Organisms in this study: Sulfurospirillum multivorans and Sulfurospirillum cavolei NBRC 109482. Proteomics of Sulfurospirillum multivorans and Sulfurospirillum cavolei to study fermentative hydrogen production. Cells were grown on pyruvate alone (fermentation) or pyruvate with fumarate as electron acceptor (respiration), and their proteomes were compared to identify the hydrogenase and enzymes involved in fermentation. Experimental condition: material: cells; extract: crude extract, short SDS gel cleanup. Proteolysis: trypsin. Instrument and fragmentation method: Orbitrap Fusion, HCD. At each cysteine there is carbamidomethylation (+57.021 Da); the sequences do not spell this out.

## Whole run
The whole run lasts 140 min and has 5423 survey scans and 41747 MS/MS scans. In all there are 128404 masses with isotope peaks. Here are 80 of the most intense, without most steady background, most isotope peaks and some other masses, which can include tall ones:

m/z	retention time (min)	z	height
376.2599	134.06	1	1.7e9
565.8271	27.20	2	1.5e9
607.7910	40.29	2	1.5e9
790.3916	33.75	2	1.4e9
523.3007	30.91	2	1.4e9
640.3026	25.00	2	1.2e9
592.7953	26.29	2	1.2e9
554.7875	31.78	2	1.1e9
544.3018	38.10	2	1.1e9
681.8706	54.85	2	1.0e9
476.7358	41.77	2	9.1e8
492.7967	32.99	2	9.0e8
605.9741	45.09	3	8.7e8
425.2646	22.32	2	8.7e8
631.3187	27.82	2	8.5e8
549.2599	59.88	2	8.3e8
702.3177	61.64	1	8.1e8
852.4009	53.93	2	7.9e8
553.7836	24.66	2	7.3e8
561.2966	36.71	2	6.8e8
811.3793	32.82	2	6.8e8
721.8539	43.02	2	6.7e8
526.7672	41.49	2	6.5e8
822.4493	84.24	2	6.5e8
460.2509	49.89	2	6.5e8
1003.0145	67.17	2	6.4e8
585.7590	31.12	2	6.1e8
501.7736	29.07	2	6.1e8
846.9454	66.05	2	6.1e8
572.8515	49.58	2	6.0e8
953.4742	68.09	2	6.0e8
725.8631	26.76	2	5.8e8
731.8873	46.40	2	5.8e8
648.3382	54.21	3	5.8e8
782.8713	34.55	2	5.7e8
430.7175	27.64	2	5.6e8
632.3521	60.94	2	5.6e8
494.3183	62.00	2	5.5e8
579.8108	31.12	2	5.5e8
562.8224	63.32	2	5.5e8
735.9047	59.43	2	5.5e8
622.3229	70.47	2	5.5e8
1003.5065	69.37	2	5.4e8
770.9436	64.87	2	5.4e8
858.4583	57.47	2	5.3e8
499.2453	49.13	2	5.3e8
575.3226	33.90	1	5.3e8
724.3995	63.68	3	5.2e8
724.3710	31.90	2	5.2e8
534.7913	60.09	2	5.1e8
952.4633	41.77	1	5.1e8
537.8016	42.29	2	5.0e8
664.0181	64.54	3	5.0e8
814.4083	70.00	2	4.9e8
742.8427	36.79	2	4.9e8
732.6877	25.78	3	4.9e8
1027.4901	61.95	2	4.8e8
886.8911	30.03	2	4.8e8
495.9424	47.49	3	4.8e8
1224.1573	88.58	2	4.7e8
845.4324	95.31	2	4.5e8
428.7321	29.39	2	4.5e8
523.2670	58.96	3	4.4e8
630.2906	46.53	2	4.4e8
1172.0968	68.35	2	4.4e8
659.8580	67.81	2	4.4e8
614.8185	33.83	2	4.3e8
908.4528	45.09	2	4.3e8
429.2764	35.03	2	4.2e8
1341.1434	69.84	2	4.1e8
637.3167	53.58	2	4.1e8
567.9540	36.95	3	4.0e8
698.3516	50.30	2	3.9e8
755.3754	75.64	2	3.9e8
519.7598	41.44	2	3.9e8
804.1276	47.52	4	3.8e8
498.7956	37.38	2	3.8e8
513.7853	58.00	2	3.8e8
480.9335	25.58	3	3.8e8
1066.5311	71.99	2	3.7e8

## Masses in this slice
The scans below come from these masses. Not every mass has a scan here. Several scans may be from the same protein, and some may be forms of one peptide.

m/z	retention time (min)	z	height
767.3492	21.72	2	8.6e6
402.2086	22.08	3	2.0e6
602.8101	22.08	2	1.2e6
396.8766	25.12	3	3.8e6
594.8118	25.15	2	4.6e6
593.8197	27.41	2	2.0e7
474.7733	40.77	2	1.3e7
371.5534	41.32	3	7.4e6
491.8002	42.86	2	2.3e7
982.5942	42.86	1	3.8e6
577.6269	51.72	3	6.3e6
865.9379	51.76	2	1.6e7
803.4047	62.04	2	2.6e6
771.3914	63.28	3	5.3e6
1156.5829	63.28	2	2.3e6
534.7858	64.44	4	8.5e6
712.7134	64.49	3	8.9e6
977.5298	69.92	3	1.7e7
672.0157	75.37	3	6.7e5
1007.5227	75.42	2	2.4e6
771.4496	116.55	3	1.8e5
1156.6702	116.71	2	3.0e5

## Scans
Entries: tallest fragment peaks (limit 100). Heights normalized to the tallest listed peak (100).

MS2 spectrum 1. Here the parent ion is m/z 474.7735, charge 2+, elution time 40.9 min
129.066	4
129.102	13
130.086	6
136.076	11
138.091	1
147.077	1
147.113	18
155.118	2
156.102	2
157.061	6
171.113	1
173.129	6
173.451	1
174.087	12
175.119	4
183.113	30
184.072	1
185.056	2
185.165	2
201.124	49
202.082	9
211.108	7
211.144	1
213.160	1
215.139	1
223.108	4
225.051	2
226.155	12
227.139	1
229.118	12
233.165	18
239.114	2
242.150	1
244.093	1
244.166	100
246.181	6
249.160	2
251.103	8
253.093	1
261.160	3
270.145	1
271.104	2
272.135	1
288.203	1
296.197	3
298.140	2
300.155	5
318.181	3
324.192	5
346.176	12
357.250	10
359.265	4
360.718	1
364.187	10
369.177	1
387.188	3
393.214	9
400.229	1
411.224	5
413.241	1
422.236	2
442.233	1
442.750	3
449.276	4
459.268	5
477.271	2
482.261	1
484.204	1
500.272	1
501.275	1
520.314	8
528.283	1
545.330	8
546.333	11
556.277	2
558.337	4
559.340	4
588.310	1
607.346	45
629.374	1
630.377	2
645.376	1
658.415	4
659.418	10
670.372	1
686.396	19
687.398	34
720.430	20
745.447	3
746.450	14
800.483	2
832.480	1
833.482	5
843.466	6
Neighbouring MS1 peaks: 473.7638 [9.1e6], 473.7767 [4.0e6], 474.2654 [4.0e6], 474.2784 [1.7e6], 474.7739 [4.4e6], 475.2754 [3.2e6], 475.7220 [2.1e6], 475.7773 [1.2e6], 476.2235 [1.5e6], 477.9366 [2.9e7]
Assignments:
y_1	147.113
y_2	244.166
y_3	357.250
y_4	520.314
y_5	607.346
y_6	720.430
y_6(2+)	360.718
b_2	229.118
y_1-H2O	129.102
y_1-NH3	130.086
y_2-H2O	226.155
y_2-NH3	227.139
b_2-H2O	211.108
b_3-H2O	324.192
b_4-H2O	411.224
a_2	201.124
int(VI-CO)	185.165
int(IP)	211.144
int(VI)	213.160
int(SY-CO)	223.108
int(SY)	251.103
int(ISY-H2O)	346.176
int(ISY)	364.187
int(ISYI)	477.271
Y immonium	136.076
ID: EVISYIPK
Estimated confidence: firm, 99%

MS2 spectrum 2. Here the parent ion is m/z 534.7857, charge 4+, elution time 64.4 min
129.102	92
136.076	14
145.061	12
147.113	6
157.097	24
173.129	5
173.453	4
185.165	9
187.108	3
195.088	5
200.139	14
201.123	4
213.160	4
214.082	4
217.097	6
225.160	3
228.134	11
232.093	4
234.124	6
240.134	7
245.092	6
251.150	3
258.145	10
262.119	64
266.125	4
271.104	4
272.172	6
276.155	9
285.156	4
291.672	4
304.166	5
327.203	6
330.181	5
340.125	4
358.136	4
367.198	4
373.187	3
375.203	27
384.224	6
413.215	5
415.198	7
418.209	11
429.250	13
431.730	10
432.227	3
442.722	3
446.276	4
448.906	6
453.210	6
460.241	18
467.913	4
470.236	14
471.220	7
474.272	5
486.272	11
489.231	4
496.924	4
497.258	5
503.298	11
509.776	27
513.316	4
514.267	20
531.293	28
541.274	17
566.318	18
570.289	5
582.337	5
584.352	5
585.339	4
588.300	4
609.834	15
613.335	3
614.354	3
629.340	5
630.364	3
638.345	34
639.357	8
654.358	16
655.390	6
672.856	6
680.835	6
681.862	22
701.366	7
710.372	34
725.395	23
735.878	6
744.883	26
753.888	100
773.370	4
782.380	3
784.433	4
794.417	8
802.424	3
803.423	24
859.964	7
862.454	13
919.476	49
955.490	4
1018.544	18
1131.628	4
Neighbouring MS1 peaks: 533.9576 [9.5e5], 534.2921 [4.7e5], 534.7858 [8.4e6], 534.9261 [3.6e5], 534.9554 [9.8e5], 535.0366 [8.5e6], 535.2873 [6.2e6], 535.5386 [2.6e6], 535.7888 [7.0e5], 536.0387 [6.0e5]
Assignments:
y_1	147.113
y_2	276.155
y_3	413.215
y_4	470.236
y_5	541.274
y_6	654.358
y_7	725.395
y_8	862.454
y_8(2+)	431.730
y_9	919.476
y_9(2+)	460.241
y_10	1018.544
y_10(2+)	509.776
y_11	1131.628
y_11(2+)	566.318
y_12(2+)	609.834
y_13(2+)	638.345
y_14(2+)	681.862
y_15(2+)	710.372
y_16(2+)	753.888
y_17(2+)	803.423
y_18(2+)	859.964
b_2	157.097
b_3	304.166
b_4	418.209
b_5	531.293
b_6	630.364
y_2-H2O	258.145
y_4-NH3	453.210
y_13-H2O(2+)	629.340
y_14-H2O(2+)	672.856
y_15-H2O(2+)	701.366
y_16-H2O(2+)	744.883
y_17-H2O(2+)	794.417
b_5-NH3	514.267
b_6-NH3	613.335
a_2	129.102
a_5	503.298
int(SG)	145.061
int(SL-CO)	173.129
int(LV-CO)	185.165
int(VS)	187.108
int(GH)	195.088
int(NL-CO)	200.139
int(SL)	201.123
int(LV)	213.160
int(SGS-H2O)	214.082
int(NL)	228.134
int(SGS)	232.093
int(FN-CO)	234.124
int(FN)	262.119
int(GHA)	266.125
int(NLV)	327.203
int(FNL)	375.203
int(VFNL)	474.272
ID: GVFNLVSGSGSLVGHALAGHEK
Estimated confidence: firm, 99%

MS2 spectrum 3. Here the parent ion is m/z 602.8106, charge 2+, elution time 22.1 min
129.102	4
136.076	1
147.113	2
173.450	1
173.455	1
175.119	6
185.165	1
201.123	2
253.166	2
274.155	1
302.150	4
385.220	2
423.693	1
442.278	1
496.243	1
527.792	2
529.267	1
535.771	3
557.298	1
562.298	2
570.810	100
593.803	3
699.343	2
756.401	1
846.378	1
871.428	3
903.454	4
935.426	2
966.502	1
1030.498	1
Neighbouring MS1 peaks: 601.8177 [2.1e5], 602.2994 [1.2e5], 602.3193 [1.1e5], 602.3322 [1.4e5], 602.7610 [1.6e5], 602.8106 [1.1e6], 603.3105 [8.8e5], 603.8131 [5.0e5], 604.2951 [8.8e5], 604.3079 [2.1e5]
Assignments:
y_1	175.119
y_8	935.426
b_3	385.220
b_6	699.343
b_7	846.378
b_7(2+)	423.693
b_9	1030.498
y_4-CH4SO	442.278
y_7-CH4SO	756.401
y_8-CH4SO	871.428
b_2-NH3	253.166
b_9-CH4SO	966.502
precursor-CH4SO(2+)	570.810
precursor-H2O(2+)	593.803
ID: IRDNAEM(ox)LAR
Estimated confidence: good, 90%

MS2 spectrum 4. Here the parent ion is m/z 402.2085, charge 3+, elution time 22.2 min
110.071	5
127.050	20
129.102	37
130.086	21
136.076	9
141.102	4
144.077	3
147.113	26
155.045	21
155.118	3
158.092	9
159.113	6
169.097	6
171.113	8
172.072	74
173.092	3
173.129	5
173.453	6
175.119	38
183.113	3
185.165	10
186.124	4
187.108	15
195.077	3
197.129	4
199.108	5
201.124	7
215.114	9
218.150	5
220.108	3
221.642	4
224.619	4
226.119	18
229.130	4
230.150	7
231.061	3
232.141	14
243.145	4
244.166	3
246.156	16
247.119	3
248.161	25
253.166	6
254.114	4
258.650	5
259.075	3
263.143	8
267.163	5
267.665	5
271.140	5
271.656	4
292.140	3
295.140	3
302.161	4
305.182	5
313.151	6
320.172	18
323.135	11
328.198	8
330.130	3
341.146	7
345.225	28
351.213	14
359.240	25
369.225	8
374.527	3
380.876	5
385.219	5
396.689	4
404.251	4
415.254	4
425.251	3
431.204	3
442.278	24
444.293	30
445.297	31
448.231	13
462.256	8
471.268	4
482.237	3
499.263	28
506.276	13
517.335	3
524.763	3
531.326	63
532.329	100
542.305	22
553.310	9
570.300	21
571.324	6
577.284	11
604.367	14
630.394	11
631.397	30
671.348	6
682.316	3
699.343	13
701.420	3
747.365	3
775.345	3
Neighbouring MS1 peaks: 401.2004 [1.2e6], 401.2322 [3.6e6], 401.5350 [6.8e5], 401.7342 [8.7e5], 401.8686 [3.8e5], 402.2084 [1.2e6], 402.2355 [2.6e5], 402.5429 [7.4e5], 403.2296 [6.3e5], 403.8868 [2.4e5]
The same neutral mass as scan 3, in a different charge state and at about the same time. The peaks in common include that scan's b_3, b_6 and y_1.
Assignments:
y_1	175.119
y_2	246.156
y_3	359.240
y_4	506.276
b_3	385.219
b_4	499.263
b_5	570.300
b_6	699.343
y_1-NH3	158.092
y_2-NH3	229.130
y_4-CH4SO	442.278
y_5-CH4SO	571.324
b_2-NH3	253.166
b_4-NH3	482.237
b_6-NH3	682.316
a_4	471.268
a_5	542.305
a_6	671.348
precursor-CH4SO(3+)	380.876
ID: IRDNAEM(ox)LAR
Estimated confidence: firm, 99%

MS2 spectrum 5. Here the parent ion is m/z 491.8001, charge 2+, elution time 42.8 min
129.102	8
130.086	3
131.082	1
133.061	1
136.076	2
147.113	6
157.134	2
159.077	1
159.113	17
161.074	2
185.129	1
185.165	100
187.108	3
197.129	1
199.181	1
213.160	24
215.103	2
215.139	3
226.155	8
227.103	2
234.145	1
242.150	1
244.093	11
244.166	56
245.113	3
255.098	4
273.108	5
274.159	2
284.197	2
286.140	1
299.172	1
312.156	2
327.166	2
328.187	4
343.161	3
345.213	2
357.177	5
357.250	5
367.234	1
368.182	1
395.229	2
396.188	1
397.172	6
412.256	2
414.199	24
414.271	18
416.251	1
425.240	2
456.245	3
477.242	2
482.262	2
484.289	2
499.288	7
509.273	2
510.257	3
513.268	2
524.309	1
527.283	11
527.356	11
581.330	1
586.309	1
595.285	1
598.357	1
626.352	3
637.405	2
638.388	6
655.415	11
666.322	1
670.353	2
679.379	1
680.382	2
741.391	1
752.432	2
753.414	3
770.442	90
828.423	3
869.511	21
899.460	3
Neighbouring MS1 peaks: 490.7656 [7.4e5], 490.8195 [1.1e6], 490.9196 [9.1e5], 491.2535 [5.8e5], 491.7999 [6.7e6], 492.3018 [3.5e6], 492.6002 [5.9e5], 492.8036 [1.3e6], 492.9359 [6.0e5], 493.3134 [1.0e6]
Assignments:
y_1	147.113
y_2	244.166
y_3	357.250
y_4	414.271
y_5	527.356
y_6	655.415
y_7	770.442
y_8	869.511
b_2	213.160
b_3	328.187
b_4	456.245
b_6	626.352
y_1-H2O	129.102
y_1-NH3	130.086
y_2-H2O	226.155
y_6-NH3	638.388
y_7-H2O	752.432
y_7-NH3	753.414
a_2	185.165
a_6	598.357
int(VD-CO)	187.108
int(VD)	215.103
int(QI)	242.150
int(DQ)	244.093
int(IGL)	284.197
int(QIG)	299.172
int(VDQ)	343.161
int(DQI)	357.177
int(QIGL)	412.256
int(DQIG)	414.199
ID: LVDQIGLPK
Estimated confidence: firm, 99%

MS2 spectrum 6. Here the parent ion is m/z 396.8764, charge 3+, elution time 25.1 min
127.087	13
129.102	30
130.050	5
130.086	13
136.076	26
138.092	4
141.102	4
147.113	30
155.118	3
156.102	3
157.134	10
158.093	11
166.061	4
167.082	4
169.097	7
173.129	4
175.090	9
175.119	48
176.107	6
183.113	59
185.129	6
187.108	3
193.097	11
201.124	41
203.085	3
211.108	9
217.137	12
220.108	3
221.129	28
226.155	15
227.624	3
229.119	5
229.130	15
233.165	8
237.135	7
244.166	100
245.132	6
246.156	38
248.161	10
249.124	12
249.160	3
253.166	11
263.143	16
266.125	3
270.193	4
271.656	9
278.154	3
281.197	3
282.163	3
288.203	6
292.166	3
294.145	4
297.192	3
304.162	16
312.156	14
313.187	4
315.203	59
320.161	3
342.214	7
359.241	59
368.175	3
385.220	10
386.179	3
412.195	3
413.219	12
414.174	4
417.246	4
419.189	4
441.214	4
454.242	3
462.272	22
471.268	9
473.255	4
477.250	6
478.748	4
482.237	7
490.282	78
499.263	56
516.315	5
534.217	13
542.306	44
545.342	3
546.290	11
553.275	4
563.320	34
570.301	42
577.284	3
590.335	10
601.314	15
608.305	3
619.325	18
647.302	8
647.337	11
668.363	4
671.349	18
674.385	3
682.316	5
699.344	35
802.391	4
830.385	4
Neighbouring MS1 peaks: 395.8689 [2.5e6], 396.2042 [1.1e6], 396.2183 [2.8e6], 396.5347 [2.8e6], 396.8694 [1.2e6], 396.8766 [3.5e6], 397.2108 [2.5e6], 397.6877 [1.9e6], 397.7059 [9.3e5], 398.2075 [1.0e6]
Compared with scan 4, this peptide measures about 16.00 Da lighter. Recurring here: scan 4's b_3, b_4, b_5, b_6, y_1, y_2 and y_3. Moved by the same mass: that scan's y_4 to 490.282.
Assignments:
y_1	175.119
y_2	246.156
y_3	359.241
y_4	490.282
y_5	619.325
b_2	270.193
b_3	385.220
b_4	499.263
b_5	570.301
b_6	699.344
b_7	830.385
y_1-NH3	158.093
y_2-NH3	229.130
y_3-NH3	342.214
y_4-NH3	473.255
y_5-H2O	601.314
b_2-NH3	253.166
b_2-NH3(2+)	127.087
b_4-NH3	482.237
b_5-NH3	553.275
b_6-NH3	682.316
a_4	471.268
a_5	542.306
a_6	671.349
a_7	802.391
int(RDN)	386.179
ID: IRDNAEMLAR
Estimated confidence: firm, 99%

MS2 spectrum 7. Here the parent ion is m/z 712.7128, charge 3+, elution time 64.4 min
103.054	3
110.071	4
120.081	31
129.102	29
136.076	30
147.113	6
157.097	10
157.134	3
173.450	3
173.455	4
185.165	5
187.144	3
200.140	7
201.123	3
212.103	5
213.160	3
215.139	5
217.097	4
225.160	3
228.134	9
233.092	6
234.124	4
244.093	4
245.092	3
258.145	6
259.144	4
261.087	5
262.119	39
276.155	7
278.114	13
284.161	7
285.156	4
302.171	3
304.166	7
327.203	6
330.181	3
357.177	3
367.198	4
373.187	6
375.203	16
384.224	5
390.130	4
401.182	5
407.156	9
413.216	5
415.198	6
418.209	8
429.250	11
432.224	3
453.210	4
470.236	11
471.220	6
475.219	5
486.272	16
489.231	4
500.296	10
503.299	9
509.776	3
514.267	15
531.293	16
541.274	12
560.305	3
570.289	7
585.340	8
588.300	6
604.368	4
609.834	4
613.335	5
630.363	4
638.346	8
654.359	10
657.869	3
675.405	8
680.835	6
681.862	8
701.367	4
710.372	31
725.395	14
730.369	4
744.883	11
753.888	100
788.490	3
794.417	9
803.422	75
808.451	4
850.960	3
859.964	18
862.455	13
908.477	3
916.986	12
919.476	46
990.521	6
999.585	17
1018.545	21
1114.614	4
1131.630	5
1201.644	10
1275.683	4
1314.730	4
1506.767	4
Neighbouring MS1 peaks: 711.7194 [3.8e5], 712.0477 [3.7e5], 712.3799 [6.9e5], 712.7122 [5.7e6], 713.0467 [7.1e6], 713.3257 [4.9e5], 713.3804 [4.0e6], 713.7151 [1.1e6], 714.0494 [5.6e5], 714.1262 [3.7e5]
The same neutral mass as scan 2, in a different charge state and at about the same time. The peaks in common include scan 2's y_11, y_12(2+), y_13(2+), y_14(2+), y_15(2+), y_16(2+), y_17(2+) and y_18(2+).
Assignments:
y_1	147.113
y_2	276.155
y_3	413.216
y_4	470.236
y_5	541.274
y_6	654.359
y_7	725.395
y_8	862.455
y_9	919.476
y_10	1018.545
y_10(2+)	509.776
y_11	1131.630
y_12(2+)	609.834
y_13	1275.683
y_13(2+)	638.346
y_14(2+)	681.862
y_15(2+)	710.372
y_16	1506.767
y_16(2+)	753.888
y_17(2+)	803.422
y_18(2+)	859.964
y_19(2+)	916.986
y_20(2+)	990.521
b_2	157.097
b_3	304.166
b_4	418.209
b_5	531.293
b_6	630.363
y_2-H2O	258.145
y_4-NH3	453.210
y_12-NH3	1201.644
y_15-H2O(2+)	701.367
y_16-H2O(2+)	744.883
y_17-H2O(2+)	794.417
y_18-H2O(2+)	850.960
y_19-NH3(2+)	908.477
b_4-NH3	401.182
b_5-NH3	514.267
b_6-NH3	613.335
a_2	129.102
a_5	503.299
int(LV-CO)	185.165
int(NL-CO)	200.140
int(SL)	201.123
int(LV)	213.160
int(NL)	228.134
int(FN-CO)	234.124
int(FN)	262.119
int(NLV)	327.203
int(FNL)	375.203
H immonium	110.071
F immonium	120.081
ID: GVFNLVSGSGSLVGHALAGHEK
Estimated confidence: firm, 99%

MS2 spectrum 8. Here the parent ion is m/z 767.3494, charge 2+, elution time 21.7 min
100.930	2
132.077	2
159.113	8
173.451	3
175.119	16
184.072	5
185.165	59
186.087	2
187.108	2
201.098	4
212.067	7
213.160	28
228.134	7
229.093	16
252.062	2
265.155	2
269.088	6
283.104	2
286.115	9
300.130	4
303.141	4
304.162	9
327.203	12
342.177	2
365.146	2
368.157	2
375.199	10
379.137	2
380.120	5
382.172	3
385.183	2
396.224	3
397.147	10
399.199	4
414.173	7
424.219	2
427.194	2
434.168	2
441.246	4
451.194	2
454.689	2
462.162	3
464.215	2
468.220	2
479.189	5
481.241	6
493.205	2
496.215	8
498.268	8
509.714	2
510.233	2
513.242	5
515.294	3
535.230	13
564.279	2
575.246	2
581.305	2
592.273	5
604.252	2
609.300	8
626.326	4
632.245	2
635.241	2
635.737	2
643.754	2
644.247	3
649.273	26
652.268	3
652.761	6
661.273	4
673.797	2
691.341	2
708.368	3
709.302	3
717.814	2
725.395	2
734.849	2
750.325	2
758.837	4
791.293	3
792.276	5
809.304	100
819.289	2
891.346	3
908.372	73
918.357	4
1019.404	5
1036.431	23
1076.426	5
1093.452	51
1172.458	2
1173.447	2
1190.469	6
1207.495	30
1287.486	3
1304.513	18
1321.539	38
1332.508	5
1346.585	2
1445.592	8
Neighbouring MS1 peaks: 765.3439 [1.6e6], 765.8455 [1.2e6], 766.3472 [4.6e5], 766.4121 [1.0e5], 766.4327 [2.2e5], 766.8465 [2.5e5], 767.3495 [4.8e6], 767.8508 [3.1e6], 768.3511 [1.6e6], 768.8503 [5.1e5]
Assignments:
y_1	175.119
y_2	304.162
y_3	375.199
y_4	535.230
y_5	649.273
y_6	809.304
y_7	908.372
y_7(2+)	454.689
y_8	1036.431
y_9	1093.452
y_10	1207.495
y_10(2+)	604.252
y_11	1321.539
y_11(2+)	661.273
y_12(2+)	717.814
b_2	213.160
b_3	327.203
b_4	441.246
b_5	498.268
b_6	626.326
b_7	725.395
y_5-NH3	632.245
y_6-H2O	791.293
y_6-NH3	792.276
y_7-NH3	891.346
y_8-NH3	1019.404
y_8-H2O(2+)	509.714
y_9-NH3	1076.426
y_10-NH3	1190.469
y_11-NH3	1304.513
y_11-H2O(2+)	652.268
y_11-NH3(2+)	652.761
y_12-NH3(2+)	709.302
b_4-NH3	424.219
b_5-NH3	481.241
b_6-NH3	609.300
b_7-NH3	708.368
a_2	185.165
precursor-NH3(2+)	758.837
int(GQ)	186.087
int(NN-CO)	201.098
int(IN)	228.134
int(NN)	229.093
int(NNG)	286.115
int(NGQ)	300.130
int(INN)	342.177
int(INNG)	399.199
int(NNGQ)	414.173
ID: VINNGQVCNCAER
Estimated confidence: firm, 99%

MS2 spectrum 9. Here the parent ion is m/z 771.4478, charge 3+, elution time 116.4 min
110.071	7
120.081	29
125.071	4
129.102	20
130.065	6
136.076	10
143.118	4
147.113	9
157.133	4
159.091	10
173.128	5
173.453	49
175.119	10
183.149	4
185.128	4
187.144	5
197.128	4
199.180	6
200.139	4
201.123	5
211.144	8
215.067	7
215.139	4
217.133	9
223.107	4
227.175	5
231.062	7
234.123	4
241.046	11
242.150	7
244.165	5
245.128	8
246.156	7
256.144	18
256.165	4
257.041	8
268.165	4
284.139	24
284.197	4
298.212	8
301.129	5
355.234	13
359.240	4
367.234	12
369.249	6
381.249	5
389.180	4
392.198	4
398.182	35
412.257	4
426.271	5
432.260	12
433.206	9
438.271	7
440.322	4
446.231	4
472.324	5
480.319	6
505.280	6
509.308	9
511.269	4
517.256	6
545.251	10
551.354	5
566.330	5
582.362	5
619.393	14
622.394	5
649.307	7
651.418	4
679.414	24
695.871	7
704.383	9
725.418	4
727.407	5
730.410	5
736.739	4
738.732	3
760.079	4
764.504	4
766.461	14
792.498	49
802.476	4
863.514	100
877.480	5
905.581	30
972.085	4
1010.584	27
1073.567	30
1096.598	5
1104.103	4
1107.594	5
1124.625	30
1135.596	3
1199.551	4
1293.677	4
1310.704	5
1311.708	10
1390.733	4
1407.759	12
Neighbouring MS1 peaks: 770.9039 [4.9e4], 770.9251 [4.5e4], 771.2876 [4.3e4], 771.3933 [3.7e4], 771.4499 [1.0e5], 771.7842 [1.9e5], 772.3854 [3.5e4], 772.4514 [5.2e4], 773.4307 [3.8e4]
Assignments:
y_1	175.119
y_2	246.156
y_3	359.240
y_4	472.324
y_5	619.393
y_6	766.461
y_7	863.514
y_7(2+)	432.260
y_8	1010.584
y_9	1124.625
y_10	1310.704
y_11	1407.759
y_11(2+)	704.383
b_2	211.144
b_4	381.249
b_5	480.319
b_6	551.354
b_7	622.394
b_8	679.414
b_9	792.498
b_10	905.581
y_9-NH3	1107.594
y_10-NH3	1293.677
y_11-NH3	1390.733
y_11-NH3(2+)	695.871
a_2	183.149
a_8	651.418
a_9	764.504
int(IA-CO)	157.133
int(IA)	185.128
int(IL-CO)	199.180
int(FP-CO)	217.133
int(IL)	227.175
int(VAA)	242.150
int(FP)	245.128
int(PW-CO)	256.144
int(PIG)	268.165
int(PW)	284.139
int(GIL)	284.197
int(LIA)	298.212
int(WN)	301.129
int(AGIL)	355.234
int(PIGV)	367.234
int(FPF)	392.198
int(PWN)	398.182
int(PIGVA)	438.271
int(PFFL)	505.280
int(PIGVAA)	509.308
int(LPWN)	511.269
int(PWNF)	545.251
F immonium	120.081
W immonium	159.091
ID: LPIGVAAGILPWNFPFFLIAR
Estimated confidence: firm, 99%

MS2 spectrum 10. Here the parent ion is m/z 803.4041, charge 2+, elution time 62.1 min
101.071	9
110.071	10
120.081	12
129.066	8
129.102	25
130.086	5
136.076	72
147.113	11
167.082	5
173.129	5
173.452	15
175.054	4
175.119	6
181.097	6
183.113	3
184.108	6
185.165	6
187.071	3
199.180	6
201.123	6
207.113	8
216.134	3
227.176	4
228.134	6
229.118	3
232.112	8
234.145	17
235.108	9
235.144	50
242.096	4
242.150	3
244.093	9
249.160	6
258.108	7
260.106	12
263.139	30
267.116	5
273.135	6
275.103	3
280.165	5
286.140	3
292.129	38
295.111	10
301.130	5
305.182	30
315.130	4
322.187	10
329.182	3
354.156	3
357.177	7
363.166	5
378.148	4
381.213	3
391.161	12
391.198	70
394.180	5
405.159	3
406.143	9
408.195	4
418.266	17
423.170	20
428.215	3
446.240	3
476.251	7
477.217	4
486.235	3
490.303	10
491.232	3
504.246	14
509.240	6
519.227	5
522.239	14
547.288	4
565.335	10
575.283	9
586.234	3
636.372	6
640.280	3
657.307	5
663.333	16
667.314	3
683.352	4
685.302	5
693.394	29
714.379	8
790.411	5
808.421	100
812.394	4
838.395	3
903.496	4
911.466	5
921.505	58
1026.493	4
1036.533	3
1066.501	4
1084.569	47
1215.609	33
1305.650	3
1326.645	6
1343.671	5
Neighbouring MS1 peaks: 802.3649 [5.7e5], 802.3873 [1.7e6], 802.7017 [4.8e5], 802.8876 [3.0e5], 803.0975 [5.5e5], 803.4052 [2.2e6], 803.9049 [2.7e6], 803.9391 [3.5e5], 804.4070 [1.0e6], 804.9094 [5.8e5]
Assignments:
y_1	147.113
y_2	234.145
y_3	305.182
y_4	418.266
y_5	565.335
y_6	636.372
y_7	693.394
y_8	808.421
y_9	921.505
y_10	1084.569
y_11	1215.609
y_12	1343.671
b_2	263.139
b_3	391.198
b_4	522.239
b_5	685.302
y_1-H2O	129.102
y_1-NH3	130.086
y_2-H2O	216.134
y_8-H2O	790.411
y_9-H2O	903.496
y_12-NH3	1326.645
y_12-H2O(2+)	663.333
a_2	235.144
a_5	657.307
int(GA)	129.066
int(IN(deam)-CO)	201.123
int(IN(deam))	229.118
int(QM-CO)	232.112
int(N(deam)GA)	244.093
int(QM)	260.106
int(MY-CO)	267.116
int(IN(deam)G)	286.140
int(YQ)	292.129
int(MY)	295.111
int(IN(deam)GA)	357.177
int(N(deam)GAF)	391.161
int(MYI)	408.195
int(YQM)	423.170
int(YQMY)	586.234
Q immonium	101.071
F immonium	120.081
Y immonium	136.076
ID: VYQMYIN(deam)GAFIASK
Estimated confidence: firm, 99%

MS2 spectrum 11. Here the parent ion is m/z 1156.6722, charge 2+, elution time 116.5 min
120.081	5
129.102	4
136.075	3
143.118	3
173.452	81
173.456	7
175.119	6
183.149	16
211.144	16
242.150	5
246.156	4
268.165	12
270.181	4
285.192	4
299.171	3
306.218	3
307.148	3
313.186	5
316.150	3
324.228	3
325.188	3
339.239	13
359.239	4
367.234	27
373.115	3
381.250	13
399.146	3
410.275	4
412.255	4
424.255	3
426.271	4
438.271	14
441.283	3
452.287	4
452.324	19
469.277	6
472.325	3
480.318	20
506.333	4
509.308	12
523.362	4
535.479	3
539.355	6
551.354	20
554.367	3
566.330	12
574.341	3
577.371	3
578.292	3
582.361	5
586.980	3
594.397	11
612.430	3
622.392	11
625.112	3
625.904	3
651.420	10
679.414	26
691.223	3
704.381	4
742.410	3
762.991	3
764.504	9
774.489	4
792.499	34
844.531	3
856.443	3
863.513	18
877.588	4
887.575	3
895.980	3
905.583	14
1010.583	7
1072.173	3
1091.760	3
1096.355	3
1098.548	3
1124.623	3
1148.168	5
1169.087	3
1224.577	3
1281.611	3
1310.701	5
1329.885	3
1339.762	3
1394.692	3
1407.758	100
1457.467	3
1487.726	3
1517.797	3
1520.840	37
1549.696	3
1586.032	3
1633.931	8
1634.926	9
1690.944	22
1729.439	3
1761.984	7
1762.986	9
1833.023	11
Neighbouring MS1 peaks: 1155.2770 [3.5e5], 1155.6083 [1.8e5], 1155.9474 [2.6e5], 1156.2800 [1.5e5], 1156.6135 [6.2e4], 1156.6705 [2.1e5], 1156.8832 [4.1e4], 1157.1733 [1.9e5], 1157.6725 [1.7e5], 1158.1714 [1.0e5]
The same neutral mass as scan 9, in a different charge state and at about the same time. Shared peaks include scan 9's y_3, y_4, y_7, y_8, y_9, y_10, y_11 and y_11(2+).
Assignments:
y_1	175.119
y_2	246.156
y_3	359.239
y_4	472.325
y_7	863.513
y_8	1010.583
y_9	1124.623
y_10	1310.701
y_11	1407.758
y_11(2+)	704.381
y_12	1520.840
y_13	1633.931
y_14	1690.944
y_15	1761.984
y_16	1833.023
b_2	211.144
b_3	324.228
b_4	381.250
b_5	480.318
b_6	551.354
b_7	622.392
b_8	679.414
b_9	792.499
b_10	905.583
b_3-H2O	306.218
b_9-H2O	774.489
b_10-H2O	887.575
a_2	183.149
a_5	452.324
a_6	523.362
a_7	594.397
a_8	651.420
a_9	764.504
a_10	877.588
int(VAA)	242.150
int(PIG)	268.165
int(IGV)	270.181
int(GVAA)	299.171
int(AAGI)	313.186
int(PIGV)	367.234
int(PIGVA)	438.271
int(PIGVAA)	509.308
F immonium	120.081
y_13 isotope	1634.926
y_15 isotope	1762.986
ID: LPIGVAAGILPWNFPFFLIAR
Estimated confidence: firm, 99%

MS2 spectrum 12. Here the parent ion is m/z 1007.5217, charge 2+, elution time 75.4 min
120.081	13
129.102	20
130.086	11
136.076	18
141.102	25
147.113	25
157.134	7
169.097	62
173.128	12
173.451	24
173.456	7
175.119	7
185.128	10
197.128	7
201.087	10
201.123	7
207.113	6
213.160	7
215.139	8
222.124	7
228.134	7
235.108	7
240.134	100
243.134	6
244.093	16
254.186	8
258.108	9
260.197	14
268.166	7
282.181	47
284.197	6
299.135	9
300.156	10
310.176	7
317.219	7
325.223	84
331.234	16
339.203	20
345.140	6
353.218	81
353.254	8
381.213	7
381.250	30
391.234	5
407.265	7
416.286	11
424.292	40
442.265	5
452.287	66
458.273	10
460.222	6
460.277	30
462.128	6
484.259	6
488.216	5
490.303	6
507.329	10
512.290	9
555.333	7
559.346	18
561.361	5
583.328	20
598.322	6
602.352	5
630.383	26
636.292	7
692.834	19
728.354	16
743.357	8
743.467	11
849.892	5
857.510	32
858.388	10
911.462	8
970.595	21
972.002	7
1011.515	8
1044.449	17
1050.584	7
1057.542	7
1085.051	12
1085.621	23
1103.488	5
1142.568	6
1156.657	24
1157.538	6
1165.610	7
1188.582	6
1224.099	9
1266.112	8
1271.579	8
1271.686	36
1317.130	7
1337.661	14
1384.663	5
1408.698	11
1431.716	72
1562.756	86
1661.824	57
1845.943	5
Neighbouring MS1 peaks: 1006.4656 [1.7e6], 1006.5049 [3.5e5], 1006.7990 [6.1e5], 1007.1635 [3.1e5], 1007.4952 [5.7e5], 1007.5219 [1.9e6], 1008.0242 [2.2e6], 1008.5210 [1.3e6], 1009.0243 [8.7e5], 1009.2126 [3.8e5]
Assignments:
y_1	147.113
y_2	260.197
y_3	331.234
y_4	460.277
y_5	559.346
y_6	630.383
y_7	743.467
y_8	857.510
y_9	970.595
y_10	1085.621
y_11	1156.657
y_12	1271.686
y_13	1431.716
y_14	1562.756
y_15	1661.824
y_17	1845.943
y_18(2+)	972.002
b_2	169.097
b_3	240.134
b_4	353.218
b_5	452.287
b_6	583.328
b_7	743.357
b_8	858.388
b_10	1044.449
b_11	1157.538
b_12	1271.579
b_13	1384.663
y_1-H2O	129.102
y_1-NH3	130.086
y_4-H2O	442.265
b_3-H2O	222.124
a_2	141.102
a_4	325.223
a_5	424.292
a_6	555.333
int(AI-CO)	157.134
int(AI)	185.128
int(EA)	201.087
int(IV)	213.160
int(IN)	228.134
int(PAI)	282.181
int(AIV)	284.197
int(ADI)	300.156
int(PAIV)	381.250
int(CDAD)	462.128
int(PAIVM)	512.290
ID: APAIVMCDADINLAVEAIK
Estimated confidence: firm, 99%

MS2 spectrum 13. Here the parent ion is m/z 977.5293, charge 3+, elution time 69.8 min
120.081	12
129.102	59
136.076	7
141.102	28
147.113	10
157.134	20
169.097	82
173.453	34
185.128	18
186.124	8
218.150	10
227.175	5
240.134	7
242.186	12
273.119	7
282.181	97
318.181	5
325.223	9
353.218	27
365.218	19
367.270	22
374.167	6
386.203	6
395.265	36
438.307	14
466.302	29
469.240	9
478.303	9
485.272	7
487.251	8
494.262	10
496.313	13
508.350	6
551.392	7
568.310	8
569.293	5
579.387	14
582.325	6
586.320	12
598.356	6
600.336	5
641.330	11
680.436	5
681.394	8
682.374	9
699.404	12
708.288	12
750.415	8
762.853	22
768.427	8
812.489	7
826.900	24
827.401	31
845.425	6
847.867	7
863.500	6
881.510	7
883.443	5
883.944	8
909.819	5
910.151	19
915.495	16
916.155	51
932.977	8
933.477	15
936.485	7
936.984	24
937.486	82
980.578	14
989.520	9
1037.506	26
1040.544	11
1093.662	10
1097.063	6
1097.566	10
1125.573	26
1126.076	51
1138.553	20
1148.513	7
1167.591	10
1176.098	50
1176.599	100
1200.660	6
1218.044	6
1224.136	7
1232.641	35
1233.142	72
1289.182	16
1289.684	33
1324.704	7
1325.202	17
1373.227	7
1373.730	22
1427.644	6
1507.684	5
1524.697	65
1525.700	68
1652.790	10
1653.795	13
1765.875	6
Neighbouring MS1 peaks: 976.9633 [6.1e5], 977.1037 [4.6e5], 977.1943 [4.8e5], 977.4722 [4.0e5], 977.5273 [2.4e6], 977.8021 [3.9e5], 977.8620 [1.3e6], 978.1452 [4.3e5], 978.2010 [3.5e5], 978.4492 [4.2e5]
Assignments:
y_1	147.113
y_2	218.150
y_3	365.218
y_4	494.262
y_5	641.330
y_9	1037.506
y_10	1138.553
y_13	1427.644
y_14	1524.697
y_14(2+)	762.853
y_15	1652.790
y_15(2+)	826.900
y_16	1765.875
y_16(2+)	883.443
y_17(2+)	932.977
y_18(2+)	989.520
y_20(2+)	1097.063
y_21(2+)	1125.573
y_22(2+)	1176.098
y_23(2+)	1232.641
y_24(2+)	1289.182
y_25(2+)	1324.704
y_26(2+)	1373.227
b_2	185.128
b_3	282.181
b_4	353.218
b_5	466.302
b_6	579.387
b_7	680.436
y_1-H2O	129.102
y_22-NH3(2+)	1167.591
y_23-NH3(2+)	1224.136
a_2	157.134
a_4	325.223
a_5	438.307
a_6	551.392
int(APA)	240.134
int(TGN)	273.119
int(TGNT)	374.167
int(LTGN)	386.203
int(PALL)	395.265
int(PALLT)	496.313
F immonium	120.081
y_15(2+) isotope	827.401
y_16(2+) isotope	883.944
y_17(2+) isotope	933.477
y_20(2+) isotope	1097.566
y_21(2+) isotope	1126.076
y_22(2+) isotope	1176.599
y_23(2+) isotope	1233.142
y_24(2+) isotope	1289.684
y_25(2+) isotope	1325.202
y_26(2+) isotope	1373.730
y_14 isotope	1525.700
y_15 isotope	1653.795
ID: LAPALLTGNTIVIKPSSDTPNNAFEFAK with an M+1 precursor
Estimated confidence: firm, 99%

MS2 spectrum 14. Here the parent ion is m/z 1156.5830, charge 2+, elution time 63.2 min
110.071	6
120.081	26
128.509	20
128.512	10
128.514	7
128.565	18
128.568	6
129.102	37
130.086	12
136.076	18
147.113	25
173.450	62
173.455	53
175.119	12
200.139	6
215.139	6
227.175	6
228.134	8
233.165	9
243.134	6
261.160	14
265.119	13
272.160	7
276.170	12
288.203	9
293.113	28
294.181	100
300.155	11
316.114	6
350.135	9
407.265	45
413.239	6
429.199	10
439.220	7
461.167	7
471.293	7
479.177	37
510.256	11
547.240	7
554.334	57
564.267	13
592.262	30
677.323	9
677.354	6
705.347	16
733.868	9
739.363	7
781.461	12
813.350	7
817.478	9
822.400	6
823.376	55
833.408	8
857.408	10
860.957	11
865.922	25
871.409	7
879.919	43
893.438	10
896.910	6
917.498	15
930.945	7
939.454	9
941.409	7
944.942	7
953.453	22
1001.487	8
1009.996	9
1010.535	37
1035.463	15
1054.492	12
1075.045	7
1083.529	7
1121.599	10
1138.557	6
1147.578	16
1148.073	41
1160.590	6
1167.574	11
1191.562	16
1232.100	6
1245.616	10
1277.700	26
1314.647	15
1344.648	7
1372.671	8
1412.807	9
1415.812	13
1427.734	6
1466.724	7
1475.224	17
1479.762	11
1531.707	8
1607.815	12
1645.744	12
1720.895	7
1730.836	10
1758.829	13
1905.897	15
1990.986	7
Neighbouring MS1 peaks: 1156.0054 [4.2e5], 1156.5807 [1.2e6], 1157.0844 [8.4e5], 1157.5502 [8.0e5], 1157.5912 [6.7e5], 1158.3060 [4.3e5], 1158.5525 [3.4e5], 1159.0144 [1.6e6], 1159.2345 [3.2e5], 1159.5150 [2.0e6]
Assignments:
y_1	147.113
y_2	294.181
y_3	407.265
y_4	554.334
y_6	781.461
y_9	1121.599
y_10	1277.700
y_12	1479.762
y_13	1607.815
y_14	1720.895
y_14(2+)	860.957
y_15(2+)	917.498
y_17(2+)	1010.535
y_18(2+)	1075.045
b_2	293.113
b_3	350.135
b_4	479.177
b_5	592.262
b_6	705.347
b_7	833.408
b_9	1035.463
b_10	1191.562
b_13	1531.707
b_14	1645.744
b_14(2+)	823.376
b_15	1758.829
b_15(2+)	879.919
b_16	1905.897
b_16(2+)	953.453
b_17(2+)	1009.996
b_18(2+)	1083.529
y_1-H2O	129.102
y_1-NH3	130.086
y_2-H2O	276.170
b_4-H2O	461.167
b_15-NH3(2+)	871.409
b_16-NH3(2+)	944.942
b_17-NH3(2+)	1001.487
a_2	265.119
a_5	564.267
a_6	677.354
a_15	1730.836
precursor-H2O(2+)	1147.578
precursor-NH3(2+)	1148.073
int(NI-CO)	200.139
int(EI-CO)	215.139
int(II)	227.175
int(NI)	228.134
int(IF-CO)	233.165
int(EI)	243.134
int(IF)	261.160
int(GEI)	300.155
int(EGE)	316.114
int(GEII)	413.239
int(EGEI)	429.199
F immonium	120.081
Y immonium	136.076
ID: YEGEIIQSDRPNENIFLFK
Estimated confidence: firm, 99%

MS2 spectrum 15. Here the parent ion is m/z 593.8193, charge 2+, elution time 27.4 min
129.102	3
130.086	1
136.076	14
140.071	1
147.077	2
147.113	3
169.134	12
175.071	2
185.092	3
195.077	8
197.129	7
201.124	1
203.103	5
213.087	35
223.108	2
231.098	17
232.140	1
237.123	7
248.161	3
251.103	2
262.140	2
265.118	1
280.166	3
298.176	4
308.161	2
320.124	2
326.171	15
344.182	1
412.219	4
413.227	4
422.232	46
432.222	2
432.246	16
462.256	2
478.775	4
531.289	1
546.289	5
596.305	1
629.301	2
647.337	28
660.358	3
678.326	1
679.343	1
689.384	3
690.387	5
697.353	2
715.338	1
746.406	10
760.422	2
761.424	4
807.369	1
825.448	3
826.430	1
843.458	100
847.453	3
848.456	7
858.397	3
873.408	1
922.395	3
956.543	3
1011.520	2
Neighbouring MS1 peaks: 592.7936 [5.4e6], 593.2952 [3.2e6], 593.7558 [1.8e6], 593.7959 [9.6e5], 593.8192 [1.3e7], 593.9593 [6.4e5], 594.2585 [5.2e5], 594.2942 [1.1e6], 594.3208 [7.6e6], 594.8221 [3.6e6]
Assignments:
y_1	147.113
y_2	248.161
y_4	432.246
y_5	546.289
y_6	647.337
y_7	746.406
y_8	843.458
y_8(2+)	422.232
y_9	956.543
y_9(2+)	478.775
b_2	231.098
b_3	344.182
y_1-H2O	129.102
y_1-NH3	130.086
y_8-H2O	825.448
y_8-NH3	826.430
y_8-H2O(2+)	413.227
b_2-H2O	213.087
b_3-H2O	326.171
a_2	203.103
int(PV-CO)	169.134
int(PS)	185.092
int(PV)	197.129
int(VT)	201.124
int(PVT-H2O)	280.166
int(PVT)	298.176
int(PVTN)	412.219
int(PVTNPS)	596.305
ID: ETIPVTNPSTK
Estimated confidence: firm, 99%
Further peaks fit a co-eluting peptide: SSYSAGAVTVDK (2+, m/z 592.79): b_2 175.071, y_2 262.140, y_4 462.256, y_7 689.384, y_8 760.422, y_9 847.453

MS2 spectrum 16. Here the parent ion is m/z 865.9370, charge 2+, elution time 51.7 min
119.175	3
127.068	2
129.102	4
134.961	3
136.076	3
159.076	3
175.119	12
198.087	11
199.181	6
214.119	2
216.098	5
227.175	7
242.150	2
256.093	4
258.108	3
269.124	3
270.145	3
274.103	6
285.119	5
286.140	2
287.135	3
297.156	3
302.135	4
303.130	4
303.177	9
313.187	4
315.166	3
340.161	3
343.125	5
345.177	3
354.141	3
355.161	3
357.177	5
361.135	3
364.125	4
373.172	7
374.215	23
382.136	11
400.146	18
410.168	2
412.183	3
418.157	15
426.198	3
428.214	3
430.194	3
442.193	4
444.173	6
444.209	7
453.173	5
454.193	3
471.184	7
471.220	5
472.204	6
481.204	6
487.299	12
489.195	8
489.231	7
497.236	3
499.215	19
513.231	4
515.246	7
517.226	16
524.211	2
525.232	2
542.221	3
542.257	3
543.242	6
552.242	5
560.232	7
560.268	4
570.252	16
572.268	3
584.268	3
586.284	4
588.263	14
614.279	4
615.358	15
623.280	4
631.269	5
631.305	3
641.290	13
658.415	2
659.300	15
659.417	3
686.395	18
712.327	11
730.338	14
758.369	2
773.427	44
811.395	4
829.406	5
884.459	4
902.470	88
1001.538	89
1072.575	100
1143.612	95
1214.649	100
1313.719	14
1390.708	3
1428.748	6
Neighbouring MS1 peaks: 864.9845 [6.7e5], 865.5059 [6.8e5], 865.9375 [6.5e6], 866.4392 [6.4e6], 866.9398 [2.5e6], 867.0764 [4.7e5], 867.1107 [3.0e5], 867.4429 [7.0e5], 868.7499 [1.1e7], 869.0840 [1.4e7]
Assignments:
y_1	175.119
y_2	303.177
y_3	374.215
y_4	487.299
y_5	615.358
y_6	686.395
y_7	773.427
y_8	902.470
y_9	1001.538
y_10	1072.575
y_11	1143.612
y_12	1214.649
y_13	1313.719
y_14	1428.748
b_3	216.098
b_4	303.130
b_5	418.157
b_6	517.226
b_7	588.263
b_8	659.300
b_9	730.338
b_10	829.406
y_8-H2O	884.459
b_3-H2O	198.087
b_4-H2O	285.119
b_5-H2O	400.146
b_6-H2O	499.215
b_7-H2O	570.252
b_8-H2O	641.290
b_9-H2O	712.327
b_10-H2O	811.395
a_6	489.231
a_7	560.268
a_8	631.305
int(SA)	159.076
int(AAA)	214.119
int(QI)	242.150
int(ASD-H2O)	256.093
int(SAQ-H2O)	269.124
int(ASD)	274.103
int(DVA)	286.140
int(SAQ)	287.135
int(SDV)	302.135
int(AQI)	313.187
int(DVAA)	357.177
int(SASD)	361.135
int(ASDV)	373.172
ID: GSASDVAAAVESAQIAQR
Estimated confidence: firm, 99%

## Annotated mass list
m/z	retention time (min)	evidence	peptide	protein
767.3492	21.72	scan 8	VINNGQVCNCAER	aldA
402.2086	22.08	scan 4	IRDNAEM(ox)LAR	aldA
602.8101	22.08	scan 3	IRDNAEM(ox)LAR	aldA
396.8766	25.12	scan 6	IRDNAEMLAR	aldA
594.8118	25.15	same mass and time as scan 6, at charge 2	IRDNAEMLAR	aldA
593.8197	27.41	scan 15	ETIPVTNPSTK	aldA
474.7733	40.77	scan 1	EVISYIPK	aldA
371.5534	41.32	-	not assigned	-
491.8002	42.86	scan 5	LVDQIGLPK	aldA
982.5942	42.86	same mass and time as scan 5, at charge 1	LVDQIGLPK	aldA
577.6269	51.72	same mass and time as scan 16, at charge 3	GSASDVAAAVESAQIAQR	aldA
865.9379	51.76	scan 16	GSASDVAAAVESAQIAQR	aldA
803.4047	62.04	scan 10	VYQMYIN(deam)GAFIASK	aldA
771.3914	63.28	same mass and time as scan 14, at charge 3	YEGEIIQSDRPNENIFLFK	aldA
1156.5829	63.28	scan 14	YEGEIIQSDRPNENIFLFK	aldA
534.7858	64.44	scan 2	GVFNLVSGSGSLVGHALAGHEK	aldA
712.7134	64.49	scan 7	GVFNLVSGSGSLVGHALAGHEK	aldA
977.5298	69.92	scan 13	LAPALLTGNTIVIKPSSDTPNNAFEFAK with an M+1 precursor	aldA
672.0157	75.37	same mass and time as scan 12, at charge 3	APAIVMCDADINLAVEAIK	aldA
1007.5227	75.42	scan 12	APAIVMCDADINLAVEAIK	aldA
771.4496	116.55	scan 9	LPIGVAAGILPWNFPFFLIAR	aldA
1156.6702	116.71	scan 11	LPIGVAAGILPWNFPFFLIAR	aldA

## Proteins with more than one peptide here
- Scans 1, 2, 3, 4, 5, 6, 7, 8, 9, 10, 11, 12, 13, 14, 15 and 16: 12 peptides of Lactaldehyde dehydrogenase (aldA, A0AA86ALK8). These scans cover residues 18-68, 89-98, 132-171, 173-231, 266-284 and 288-300 of its 494 residues.